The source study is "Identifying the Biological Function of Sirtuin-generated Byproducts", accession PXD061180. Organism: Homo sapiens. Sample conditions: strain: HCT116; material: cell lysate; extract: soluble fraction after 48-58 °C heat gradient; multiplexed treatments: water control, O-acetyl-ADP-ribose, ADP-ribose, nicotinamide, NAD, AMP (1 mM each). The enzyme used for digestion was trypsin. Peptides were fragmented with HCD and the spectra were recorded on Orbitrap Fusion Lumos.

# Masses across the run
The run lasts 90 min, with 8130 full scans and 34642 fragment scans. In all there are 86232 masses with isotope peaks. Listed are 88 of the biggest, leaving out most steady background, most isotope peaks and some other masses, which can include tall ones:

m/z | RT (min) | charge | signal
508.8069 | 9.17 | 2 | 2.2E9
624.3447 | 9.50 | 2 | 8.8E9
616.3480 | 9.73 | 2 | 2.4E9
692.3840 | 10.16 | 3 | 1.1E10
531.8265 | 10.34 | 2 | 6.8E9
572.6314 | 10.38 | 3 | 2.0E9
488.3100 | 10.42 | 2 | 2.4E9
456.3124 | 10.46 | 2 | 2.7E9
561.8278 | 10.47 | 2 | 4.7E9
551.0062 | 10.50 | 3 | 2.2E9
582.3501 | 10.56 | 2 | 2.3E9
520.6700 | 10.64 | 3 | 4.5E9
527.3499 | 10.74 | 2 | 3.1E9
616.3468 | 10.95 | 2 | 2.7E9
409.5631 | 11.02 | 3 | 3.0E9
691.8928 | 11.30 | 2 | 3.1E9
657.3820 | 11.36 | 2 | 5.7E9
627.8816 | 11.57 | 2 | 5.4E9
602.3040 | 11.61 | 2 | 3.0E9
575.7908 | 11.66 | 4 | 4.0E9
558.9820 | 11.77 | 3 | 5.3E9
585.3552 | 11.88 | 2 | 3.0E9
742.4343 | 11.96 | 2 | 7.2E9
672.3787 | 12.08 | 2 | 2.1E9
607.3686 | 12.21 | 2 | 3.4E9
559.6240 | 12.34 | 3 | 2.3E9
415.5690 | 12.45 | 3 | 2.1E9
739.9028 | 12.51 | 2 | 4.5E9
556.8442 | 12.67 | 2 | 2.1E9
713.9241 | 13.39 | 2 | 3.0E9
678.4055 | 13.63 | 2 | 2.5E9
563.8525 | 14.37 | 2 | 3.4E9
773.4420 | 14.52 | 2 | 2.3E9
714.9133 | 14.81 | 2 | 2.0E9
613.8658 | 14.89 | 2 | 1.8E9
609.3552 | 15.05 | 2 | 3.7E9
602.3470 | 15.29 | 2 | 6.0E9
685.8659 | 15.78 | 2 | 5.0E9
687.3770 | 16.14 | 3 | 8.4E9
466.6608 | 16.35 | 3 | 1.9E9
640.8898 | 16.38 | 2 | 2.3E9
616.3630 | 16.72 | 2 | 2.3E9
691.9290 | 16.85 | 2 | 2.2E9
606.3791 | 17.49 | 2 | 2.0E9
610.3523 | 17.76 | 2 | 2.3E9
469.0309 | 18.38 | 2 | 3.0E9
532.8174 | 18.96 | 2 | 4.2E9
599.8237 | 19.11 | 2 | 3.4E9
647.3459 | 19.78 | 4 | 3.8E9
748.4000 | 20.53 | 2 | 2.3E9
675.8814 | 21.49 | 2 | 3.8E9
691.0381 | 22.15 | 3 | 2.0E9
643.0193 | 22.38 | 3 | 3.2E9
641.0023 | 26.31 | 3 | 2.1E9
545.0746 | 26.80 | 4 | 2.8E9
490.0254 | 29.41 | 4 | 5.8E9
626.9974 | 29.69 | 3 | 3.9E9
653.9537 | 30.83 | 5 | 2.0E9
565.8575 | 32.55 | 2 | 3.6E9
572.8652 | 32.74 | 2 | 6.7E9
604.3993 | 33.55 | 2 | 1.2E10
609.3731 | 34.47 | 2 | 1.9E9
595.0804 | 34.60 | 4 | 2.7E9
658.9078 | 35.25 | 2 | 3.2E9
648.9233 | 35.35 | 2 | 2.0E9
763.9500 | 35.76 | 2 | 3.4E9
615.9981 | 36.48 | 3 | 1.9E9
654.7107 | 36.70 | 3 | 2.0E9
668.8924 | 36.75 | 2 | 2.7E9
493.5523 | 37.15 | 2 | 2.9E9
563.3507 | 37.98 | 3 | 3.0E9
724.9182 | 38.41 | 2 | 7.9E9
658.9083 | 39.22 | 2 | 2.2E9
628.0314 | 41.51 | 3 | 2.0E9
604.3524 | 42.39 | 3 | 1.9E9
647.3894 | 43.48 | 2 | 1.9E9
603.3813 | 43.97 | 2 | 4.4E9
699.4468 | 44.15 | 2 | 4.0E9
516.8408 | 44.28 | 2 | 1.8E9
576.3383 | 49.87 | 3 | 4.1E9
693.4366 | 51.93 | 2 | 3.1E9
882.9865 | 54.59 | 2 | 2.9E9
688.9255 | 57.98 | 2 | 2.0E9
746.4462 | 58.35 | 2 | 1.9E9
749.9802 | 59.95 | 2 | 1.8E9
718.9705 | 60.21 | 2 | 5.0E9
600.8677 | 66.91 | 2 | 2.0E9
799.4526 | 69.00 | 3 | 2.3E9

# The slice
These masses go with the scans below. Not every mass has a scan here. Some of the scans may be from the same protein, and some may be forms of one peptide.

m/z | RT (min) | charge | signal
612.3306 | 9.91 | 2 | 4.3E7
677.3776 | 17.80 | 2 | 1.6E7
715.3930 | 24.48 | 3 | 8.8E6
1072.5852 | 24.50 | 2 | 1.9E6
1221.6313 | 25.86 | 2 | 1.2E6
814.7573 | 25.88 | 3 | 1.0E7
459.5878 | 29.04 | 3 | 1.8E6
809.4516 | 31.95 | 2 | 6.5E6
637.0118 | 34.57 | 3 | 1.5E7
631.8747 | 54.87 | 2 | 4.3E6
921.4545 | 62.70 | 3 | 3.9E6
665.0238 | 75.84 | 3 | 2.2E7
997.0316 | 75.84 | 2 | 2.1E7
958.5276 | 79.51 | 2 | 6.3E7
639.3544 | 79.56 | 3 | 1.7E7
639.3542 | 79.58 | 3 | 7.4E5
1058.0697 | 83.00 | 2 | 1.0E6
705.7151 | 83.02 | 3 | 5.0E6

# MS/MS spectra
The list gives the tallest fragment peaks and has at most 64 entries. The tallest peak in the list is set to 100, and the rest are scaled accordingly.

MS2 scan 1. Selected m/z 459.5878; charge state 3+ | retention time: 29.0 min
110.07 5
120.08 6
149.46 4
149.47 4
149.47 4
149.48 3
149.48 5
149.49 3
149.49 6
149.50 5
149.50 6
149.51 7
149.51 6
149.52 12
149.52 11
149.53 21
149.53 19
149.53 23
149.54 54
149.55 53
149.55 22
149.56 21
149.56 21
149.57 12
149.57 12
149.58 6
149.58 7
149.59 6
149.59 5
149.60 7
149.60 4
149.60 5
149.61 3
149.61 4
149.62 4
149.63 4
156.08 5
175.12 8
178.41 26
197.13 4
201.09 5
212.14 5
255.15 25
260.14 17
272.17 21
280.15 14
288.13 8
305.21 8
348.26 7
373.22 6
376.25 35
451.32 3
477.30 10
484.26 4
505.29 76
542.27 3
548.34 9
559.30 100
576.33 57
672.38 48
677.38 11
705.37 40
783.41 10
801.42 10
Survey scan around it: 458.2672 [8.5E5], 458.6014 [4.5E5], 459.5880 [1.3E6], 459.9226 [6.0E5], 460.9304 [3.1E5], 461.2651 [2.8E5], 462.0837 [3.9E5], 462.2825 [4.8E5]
Assigned peaks: 120.08 -> F immonium | 175.12 -> y1 | 201.09 -> internal EA | 255.15 -> y2-NH3 | 272.17 -> y2 | 280.15 -> y5++ | 288.13 -> internal GT[-18.0106]F | 305.21 -> intact tag | 348.26 -> a1 | 376.25 -> b1 | 477.30 -> a2 | 505.29 -> b2 | 542.27 -> y5-NH3 | 548.34 -> a3 | 559.30 -> y5 | 576.33 -> b3 | 672.38 -> y6 | 677.38 -> a4 | 705.37 -> b4 | 783.41 -> y7-H2O | 801.42 -> y7
Possible peptides:
1) [+304.2071]-AEAELGT[-18.0106]FPR (fairly high)

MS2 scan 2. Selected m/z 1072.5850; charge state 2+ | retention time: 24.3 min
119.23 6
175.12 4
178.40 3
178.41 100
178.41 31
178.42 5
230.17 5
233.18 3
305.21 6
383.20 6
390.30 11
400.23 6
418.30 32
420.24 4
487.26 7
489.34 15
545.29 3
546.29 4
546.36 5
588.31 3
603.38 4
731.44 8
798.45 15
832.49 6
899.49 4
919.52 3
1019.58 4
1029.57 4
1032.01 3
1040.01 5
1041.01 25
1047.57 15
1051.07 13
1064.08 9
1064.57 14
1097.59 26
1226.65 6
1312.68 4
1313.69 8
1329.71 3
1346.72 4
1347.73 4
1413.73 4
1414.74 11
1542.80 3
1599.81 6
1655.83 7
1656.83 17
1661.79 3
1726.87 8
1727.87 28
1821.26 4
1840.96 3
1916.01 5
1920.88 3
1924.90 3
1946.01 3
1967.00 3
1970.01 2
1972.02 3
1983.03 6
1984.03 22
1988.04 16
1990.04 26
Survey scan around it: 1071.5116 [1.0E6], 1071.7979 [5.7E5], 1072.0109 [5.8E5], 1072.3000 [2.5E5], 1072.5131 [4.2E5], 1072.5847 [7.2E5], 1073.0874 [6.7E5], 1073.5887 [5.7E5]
Assigned peaks: 175.12 -> y1 | 305.21 -> intact tag | 383.20 -> y3-NH3 | 390.30 -> a1 | 400.23 -> y3 | 418.30 -> b1 | 487.26 -> y4 | 489.34 -> b2 | 546.36 -> b3 | 588.31 -> y5 | 603.38 -> b4 | 731.44 -> b5 | 798.45 -> y7 | 832.49 -> b6 | 899.49 -> y8 | 919.52 -> b7 | 1019.58 -> a8 | 1029.57 -> b8-H2O | 1047.57 -> b8 | 1064.08 -> precursor-NH3++ | 1064.57 -> precursor-NH3++ isotope | 1097.59 -> y10 | 1312.68 -> y12 | 1346.72 -> b11 | 1347.73 -> b11 isotope | 1413.73 -> y13 | 1655.83 -> y16 | 1726.87 -> y17
Possible peptides:
1) [+304.2071]-LAGGQTSQPTTPLTSPQR (high)

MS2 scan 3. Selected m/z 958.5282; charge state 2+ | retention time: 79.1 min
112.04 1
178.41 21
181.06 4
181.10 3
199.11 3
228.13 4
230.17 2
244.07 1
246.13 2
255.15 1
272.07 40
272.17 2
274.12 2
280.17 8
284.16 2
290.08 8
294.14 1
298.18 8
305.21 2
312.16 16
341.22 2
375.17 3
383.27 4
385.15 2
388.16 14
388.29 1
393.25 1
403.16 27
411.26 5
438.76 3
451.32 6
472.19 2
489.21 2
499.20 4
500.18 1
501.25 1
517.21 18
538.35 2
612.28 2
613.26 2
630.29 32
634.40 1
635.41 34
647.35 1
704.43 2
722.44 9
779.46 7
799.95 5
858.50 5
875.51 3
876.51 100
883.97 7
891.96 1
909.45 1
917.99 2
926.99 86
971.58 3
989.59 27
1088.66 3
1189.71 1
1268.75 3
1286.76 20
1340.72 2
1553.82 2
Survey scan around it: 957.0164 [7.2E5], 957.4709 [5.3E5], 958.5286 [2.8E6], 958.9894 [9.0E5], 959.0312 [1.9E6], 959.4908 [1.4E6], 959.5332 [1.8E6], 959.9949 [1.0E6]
Assigned peaks: 181.10 -> internal PT-H2O | 199.11 -> internal PT | 228.13 -> internal IN | 246.13 -> internal C[+57.0215]I-CO | 272.07 -> b2-H2O | 274.12 -> internal C[+57.0215]I | 280.17 -> internal PTV-H2O | 290.08 -> b2 | 298.18 -> internal PTV | 305.21 -> intact tag | 341.22 -> internal INL | 375.17 -> a3 | 385.15 -> b3-H2O | 388.16 -> internal C[+57.0215]IN | 403.16 -> b3 | 411.26 -> internal LPTV | 451.32 -> y1 | 489.21 -> a4 | 499.20 -> b4-H2O | 500.18 -> b4-NH3 | 501.25 -> internal C[+57.0215]INL | 517.21 -> b4 | 538.35 -> y2 | 612.28 -> b5-H2O | 613.26 -> b5-NH3 | 630.29 -> b5 | 635.41 -> y3 | 704.43 -> y4-H2O | 722.44 -> y4 | 779.46 -> y5 | 858.50 -> y6-H2O | 876.51 -> y6 | 909.45 -> b8-H2O | 971.58 -> y7-H2O | 989.59 -> y7 | 1088.66 -> y8 | 1189.71 -> y9 | 1268.75 -> y10-H2O | 1286.76 -> y10
Possible peptides:
1) [+42.0106]-SC[+57.0215]INLPTVLPGSPSK[+304.2071] (high)

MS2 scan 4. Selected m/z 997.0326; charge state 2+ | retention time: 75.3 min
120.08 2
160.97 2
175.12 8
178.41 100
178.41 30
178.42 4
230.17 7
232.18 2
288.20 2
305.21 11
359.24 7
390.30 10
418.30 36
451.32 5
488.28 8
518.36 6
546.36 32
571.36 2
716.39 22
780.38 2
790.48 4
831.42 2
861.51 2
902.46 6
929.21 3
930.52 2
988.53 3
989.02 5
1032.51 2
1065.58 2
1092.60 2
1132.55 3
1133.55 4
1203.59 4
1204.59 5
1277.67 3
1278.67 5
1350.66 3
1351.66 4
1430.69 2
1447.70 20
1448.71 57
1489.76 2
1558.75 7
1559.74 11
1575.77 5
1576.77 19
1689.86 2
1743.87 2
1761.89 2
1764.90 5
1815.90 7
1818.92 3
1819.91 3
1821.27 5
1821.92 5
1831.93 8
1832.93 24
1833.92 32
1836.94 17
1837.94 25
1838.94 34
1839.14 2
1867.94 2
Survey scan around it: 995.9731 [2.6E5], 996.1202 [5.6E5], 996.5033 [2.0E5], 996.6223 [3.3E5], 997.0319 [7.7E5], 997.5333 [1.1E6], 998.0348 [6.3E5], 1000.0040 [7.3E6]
Assigned peaks: 120.08 -> F immonium | 175.12 -> y1 | 288.20 -> y2 | 305.21 -> intact tag | 359.24 -> y3 | 390.30 -> a1 | 418.30 -> b1 | 488.28 -> y4 | 518.36 -> a2 | 546.36 -> b2 | 716.39 -> y6 | 790.48 -> b4 | 831.42 -> y7 | 861.51 -> b5 | 902.46 -> y8 | 988.53 -> precursor-NH3++ | 989.02 -> precursor-NH3++ isotope | 1132.55 -> y10 | 1133.55 -> y10 isotope | 1203.59 -> y11 | 1204.59 -> y11 isotope | 1277.67 -> b9 | 1350.66 -> y12 | 1351.66 -> y12 isotope | 1447.70 -> y13 | 1558.75 -> y14-NH3 | 1559.74 -> y14-NH3 isotope | 1575.77 -> y14
Possible peptides:
1) [+304.2071]-LQPFATEADVEEALR (high)

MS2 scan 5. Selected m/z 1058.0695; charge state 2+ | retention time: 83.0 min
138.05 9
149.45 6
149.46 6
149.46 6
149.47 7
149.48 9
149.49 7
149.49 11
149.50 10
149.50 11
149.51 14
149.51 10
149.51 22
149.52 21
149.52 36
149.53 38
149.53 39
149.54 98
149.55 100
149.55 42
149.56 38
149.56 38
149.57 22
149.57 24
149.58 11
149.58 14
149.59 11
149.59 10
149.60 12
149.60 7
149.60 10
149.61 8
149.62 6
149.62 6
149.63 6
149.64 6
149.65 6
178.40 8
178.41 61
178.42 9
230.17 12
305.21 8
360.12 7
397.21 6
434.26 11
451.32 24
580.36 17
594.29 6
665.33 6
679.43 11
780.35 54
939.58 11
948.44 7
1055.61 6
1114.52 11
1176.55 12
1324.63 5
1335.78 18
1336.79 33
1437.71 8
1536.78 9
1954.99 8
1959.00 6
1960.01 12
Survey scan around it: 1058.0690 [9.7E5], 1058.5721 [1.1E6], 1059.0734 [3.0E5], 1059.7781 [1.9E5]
Assigned peaks: 305.21 -> intact tag | 434.26 -> b1 | 451.32 -> y1 | 580.36 -> y2 | 594.29 -> b2 | 665.33 -> b3 | 679.43 -> y3 | 780.35 -> b4 | 939.58 -> y5 | 948.44 -> b6 | 1176.55 -> b8 | 1335.78 -> y9
Possible peptides:
1) [+304.2071]-EC[+57.0215]ADPALDFLVEK[+304.2071] (high)

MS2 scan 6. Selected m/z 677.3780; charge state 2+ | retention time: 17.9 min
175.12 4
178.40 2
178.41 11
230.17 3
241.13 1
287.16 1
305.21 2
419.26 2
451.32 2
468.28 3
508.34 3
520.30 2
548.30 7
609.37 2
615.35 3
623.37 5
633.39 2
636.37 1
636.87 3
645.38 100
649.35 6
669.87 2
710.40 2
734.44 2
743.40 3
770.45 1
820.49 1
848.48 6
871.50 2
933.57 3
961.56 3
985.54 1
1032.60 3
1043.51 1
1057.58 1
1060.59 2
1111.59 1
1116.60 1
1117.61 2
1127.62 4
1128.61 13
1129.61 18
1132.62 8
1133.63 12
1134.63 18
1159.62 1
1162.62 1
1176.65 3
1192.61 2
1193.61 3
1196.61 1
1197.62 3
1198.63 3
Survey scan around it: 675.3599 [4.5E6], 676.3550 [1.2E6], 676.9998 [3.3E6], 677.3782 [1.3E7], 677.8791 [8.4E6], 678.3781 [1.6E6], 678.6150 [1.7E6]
Assigned peaks: 175.12 -> y1 | 305.21 -> intact tag | 419.26 -> b1 | 520.30 -> b2 | 633.39 -> b3 | 645.38 -> precursor-CH4SO++ | 734.44 -> b4 | 770.45 -> y7-CH4SO | 820.49 -> a5 | 848.48 -> b5 | 871.50 -> y8-CH4SO | 933.57 -> a6 | 961.56 -> b6 | 1032.60 -> b7
Possible peptides:
1) [+304.2071]-NTLTNIAM[+15.9949]R (fairly high)

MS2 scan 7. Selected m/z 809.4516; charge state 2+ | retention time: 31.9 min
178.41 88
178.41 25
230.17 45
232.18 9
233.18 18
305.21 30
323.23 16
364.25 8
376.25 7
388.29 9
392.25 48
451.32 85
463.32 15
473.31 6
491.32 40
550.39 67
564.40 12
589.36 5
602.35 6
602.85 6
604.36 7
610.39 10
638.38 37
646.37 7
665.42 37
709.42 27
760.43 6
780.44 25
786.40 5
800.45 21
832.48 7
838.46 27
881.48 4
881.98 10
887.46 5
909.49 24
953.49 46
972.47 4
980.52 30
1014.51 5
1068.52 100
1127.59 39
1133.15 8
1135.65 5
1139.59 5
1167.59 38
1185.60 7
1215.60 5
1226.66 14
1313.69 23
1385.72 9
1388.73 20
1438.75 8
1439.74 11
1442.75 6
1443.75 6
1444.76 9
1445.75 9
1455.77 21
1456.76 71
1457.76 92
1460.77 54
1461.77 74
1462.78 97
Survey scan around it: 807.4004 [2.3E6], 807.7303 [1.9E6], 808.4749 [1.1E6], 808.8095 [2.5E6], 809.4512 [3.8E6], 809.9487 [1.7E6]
Assigned peaks: 305.21 -> intact tag | 364.25 -> a1 | 392.25 -> b1 | 451.32 -> y1 | 463.32 -> a2 | 473.31 -> b2-H2O | 491.32 -> b2 | 550.39 -> y2 | 610.39 -> a3 | 638.38 -> b3 | 665.42 -> y3 | 709.42 -> b4 | 780.44 -> y4 | 800.45 -> precursor-H2O++ | 838.46 -> b5 | 909.49 -> y5 | 953.49 -> b6 | 980.52 -> y6 | 1068.52 -> b7 | 1127.59 -> y7 | 1139.59 -> a8 | 1167.59 -> b8 | 1226.66 -> y8
Possible peptides:
1) [+304.2071]-SVFAEDDVK[+304.2071] (high)

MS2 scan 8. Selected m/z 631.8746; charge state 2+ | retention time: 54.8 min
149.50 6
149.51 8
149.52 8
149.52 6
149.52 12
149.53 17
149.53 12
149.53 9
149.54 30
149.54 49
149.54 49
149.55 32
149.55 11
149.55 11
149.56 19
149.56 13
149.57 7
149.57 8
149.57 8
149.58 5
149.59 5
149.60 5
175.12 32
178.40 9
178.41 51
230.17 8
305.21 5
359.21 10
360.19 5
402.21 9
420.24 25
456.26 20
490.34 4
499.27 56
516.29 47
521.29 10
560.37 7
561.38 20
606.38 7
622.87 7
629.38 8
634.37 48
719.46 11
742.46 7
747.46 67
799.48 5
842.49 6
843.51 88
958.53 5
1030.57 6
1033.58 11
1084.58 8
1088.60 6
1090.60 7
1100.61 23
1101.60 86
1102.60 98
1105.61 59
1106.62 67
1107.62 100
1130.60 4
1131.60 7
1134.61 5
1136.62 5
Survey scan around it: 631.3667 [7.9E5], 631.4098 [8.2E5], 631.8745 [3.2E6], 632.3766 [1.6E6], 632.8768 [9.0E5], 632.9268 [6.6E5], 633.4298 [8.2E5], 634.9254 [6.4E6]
Assigned peaks: 175.12 -> y1 | 305.21 -> intact tag | 402.21 -> y3-NH3 | 420.24 -> b1 | 499.27 -> y4-NH3 | 516.29 -> y4 | 521.29 -> b2 | 606.38 -> a3 | 622.87 -> precursor-H2O++ | 629.38 -> y5 | 634.37 -> b3 | 719.46 -> a4 | 742.46 -> y6 | 747.46 -> b4 | 843.51 -> y7
Possible peptides:
1) [+304.2071]-DTLLPPFR (fairly high)

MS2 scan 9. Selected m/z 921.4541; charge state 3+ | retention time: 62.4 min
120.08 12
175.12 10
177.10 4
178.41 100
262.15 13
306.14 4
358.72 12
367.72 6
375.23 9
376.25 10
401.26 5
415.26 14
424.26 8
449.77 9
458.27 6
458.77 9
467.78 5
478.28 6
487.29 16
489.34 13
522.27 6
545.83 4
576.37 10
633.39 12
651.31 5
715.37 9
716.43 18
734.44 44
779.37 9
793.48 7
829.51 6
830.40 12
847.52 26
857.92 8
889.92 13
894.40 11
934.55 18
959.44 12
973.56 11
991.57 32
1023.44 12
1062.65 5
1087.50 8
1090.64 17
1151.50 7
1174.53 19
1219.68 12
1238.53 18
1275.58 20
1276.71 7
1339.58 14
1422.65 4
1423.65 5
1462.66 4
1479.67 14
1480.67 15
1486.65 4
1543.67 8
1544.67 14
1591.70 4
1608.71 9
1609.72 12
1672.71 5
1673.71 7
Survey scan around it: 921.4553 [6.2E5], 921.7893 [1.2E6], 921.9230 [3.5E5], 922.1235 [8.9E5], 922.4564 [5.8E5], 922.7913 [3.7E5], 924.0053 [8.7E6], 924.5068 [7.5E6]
Assigned peaks: 120.08 -> F immonium | 175.12 -> y1 | 262.15 -> y2 | 306.14 -> internal GFT | 375.23 -> y3 | 376.25 -> b1 | 458.27 -> y4-CH4SO | 489.34 -> b2 | 522.27 -> y4 | 576.37 -> b3 | 633.39 -> b4 | 651.31 -> y5 | 715.37 -> y6-CH4SO | 716.43 -> b5-H2O | 734.44 -> b5 | 779.37 -> y6 | 829.51 -> b6-H2O | 830.40 -> y7-CH4SO | 847.52 -> b6 | 894.40 -> y7 | 934.55 -> b7 | 959.44 -> y8-CH4SO | 973.56 -> b8-H2O | 991.57 -> b8 | 1023.44 -> y8 | 1062.65 -> a9 | 1087.50 -> y9-CH4SO | 1090.64 -> b9 | 1151.50 -> y9 | 1174.53 -> y10-CH4SO | 1219.68 -> b10 | 1238.53 -> y10 | 1275.58 -> y11-CH4SO | 1276.71 -> b11 | 1339.58 -> y11 | 1422.65 -> y12-CH4SO | 1423.65 -> y12-CH4SO isotope | 1479.67 -> y13-CH4SO | 1480.67 -> y13-CH4SO isotope | 1486.65 -> y12 | 1543.67 -> y13 | 1544.67 -> y13 isotope | 1608.71 -> y14-CH4SO | 1609.72 -> y14-CH4SO isotope | 1672.71 -> y14 | 1673.71 -> y14 isotope
Possible peptides:
1) [+304.2071]-ALSGTLSGVEGFTSQEDQEM[+15.9949]LSR (high)

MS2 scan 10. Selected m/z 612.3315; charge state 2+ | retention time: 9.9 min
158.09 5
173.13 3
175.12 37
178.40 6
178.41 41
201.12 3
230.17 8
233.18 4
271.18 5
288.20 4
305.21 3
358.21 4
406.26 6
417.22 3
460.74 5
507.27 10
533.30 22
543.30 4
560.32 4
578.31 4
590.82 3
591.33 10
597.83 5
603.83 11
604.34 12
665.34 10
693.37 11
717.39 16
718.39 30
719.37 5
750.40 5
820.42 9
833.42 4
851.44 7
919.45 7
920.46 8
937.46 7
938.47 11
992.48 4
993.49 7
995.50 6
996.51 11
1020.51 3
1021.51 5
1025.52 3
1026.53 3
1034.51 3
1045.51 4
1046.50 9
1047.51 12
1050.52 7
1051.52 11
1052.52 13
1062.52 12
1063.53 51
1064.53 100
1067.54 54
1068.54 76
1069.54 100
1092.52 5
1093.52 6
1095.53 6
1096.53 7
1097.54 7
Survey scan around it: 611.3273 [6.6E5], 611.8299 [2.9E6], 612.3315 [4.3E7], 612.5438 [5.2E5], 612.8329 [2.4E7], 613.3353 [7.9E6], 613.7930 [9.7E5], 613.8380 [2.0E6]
Assigned peaks: 158.09 -> y1-NH3 | 175.12 -> y1 | 271.18 -> y2-NH3 | 288.20 -> y2 | 305.21 -> intact tag | 358.21 -> y3-NH3 | 507.27 -> b2 | 578.31 -> b3 | 665.34 -> b4 | 717.39 -> y7
Possible peptides:
1) [+304.2071]-SDASPSSIR (fairly high)

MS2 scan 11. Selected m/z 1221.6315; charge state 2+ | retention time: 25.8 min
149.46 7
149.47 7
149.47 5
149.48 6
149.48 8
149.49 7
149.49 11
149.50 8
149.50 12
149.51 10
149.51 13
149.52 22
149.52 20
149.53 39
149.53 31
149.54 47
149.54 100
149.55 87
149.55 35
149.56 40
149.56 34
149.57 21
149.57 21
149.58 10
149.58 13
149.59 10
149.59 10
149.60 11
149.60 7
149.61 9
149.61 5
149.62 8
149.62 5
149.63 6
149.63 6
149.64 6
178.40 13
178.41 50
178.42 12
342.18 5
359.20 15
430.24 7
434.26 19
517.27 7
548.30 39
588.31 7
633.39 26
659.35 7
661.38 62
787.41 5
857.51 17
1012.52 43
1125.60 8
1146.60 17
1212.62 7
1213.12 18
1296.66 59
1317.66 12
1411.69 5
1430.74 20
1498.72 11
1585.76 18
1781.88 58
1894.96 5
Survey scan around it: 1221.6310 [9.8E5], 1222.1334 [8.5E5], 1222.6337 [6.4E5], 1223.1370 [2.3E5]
Assigned peaks: 342.18 -> y3-NH3 | 359.20 -> y3 | 430.24 -> y4 | 434.26 -> b1 | 517.27 -> y5 | 548.30 -> b2 | 588.31 -> y6 | 633.39 -> a3 | 659.35 -> y7 | 661.38 -> b3 | 787.41 -> y8 | 857.51 -> b5 | 1012.52 -> y10 | 1125.60 -> y11 | 1146.60 -> b8 | 1212.62 -> precursor-H2O++ | 1213.12 -> precursor-NH3++ | 1296.66 -> y13 | 1317.66 -> b10 | 1411.69 -> y14 | 1430.74 -> b11 | 1498.72 -> y15 | 1585.76 -> y16 | 1781.88 -> y18 | 1894.96 -> y19
Possible peptides:
1) [+304.2071]-ENLPVSSDGNLPQQAASAPSR (high)

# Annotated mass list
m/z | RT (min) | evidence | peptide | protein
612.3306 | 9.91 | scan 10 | [+304.2071]-SDASPSSIR | MCM5
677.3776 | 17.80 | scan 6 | [+304.2071]-NTLTNIAM[+15.9949]R | MCM5
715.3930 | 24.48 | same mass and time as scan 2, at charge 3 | [+304.2071]-LAGGQTSQPTTPLTSPQR | UBE4B
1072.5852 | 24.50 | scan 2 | [+304.2071]-LAGGQTSQPTTPLTSPQR | UBE4B
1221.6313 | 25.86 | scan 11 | [+304.2071]-ENLPVSSDGNLPQQAASAPSR | TP53BP2
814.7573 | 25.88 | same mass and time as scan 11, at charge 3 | [+304.2071]-ENLPVSSDGNLPQQAASAPSR | TP53BP2
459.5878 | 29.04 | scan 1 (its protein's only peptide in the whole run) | [+304.2071]-AEAELGT[-18.0106]FPR | BLOC1S4 (rests on one peptide)
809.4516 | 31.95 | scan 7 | [+304.2071]-SVFAEDDVK[+304.2071] | UBE4B
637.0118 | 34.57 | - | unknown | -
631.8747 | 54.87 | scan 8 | [+304.2071]-DTLLPPFR | TP53BP2
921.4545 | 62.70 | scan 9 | [+304.2071]-ALSGTLSGVEGFTSQEDQEM[+15.9949]LSR | MCM5
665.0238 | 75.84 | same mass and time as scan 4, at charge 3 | [+304.2071]-LQPFATEADVEEALR | MCM5
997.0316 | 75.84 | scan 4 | [+304.2071]-LQPFATEADVEEALR | MCM5
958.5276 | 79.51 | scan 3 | [+42.0106]-SC[+57.0215]INLPTVLPGSPSK[+304.2071] | TK1
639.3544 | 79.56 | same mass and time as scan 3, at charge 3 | [+42.0106]-SC[+57.0215]INLPTVLPGSPSK[+304.2071] | TK1
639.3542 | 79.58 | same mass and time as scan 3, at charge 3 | [+42.0106]-SC[+57.0215]INLPTVLPGSPSK[+304.2071] | TK1
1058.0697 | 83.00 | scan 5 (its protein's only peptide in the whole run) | [+304.2071]-EC[+57.0215]ADPALDFLVEK[+304.2071] | ASIC1 (rests on one peptide)
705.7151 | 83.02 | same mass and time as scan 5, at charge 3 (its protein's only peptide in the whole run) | [+304.2071]-EC[+57.0215]ADPALDFLVEK[+304.2071] | ASIC1 (rests on one peptide)

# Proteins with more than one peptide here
- Scans 2 and 7: 2 peptides of Ubiquitin conjugation factor E4 B (UBE4B, O95155). These scans cover residues 17-34 and 598-606 of its 1302 residues.
- Scans 4, 6, 9 and 10: 4 peptides of DNA replication licensing factor MCM5 (MCM5, P33992). These scans cover residues 130-138, 177-185, 628-642 and 652-674 of its 734 residues.
- Scans 8 and 11: 2 peptides of Apoptosis-stimulating of p53 protein 2 (TP53BP2, Q13625). These scans cover residues 323-343 and 592-599 of its 1128 residues.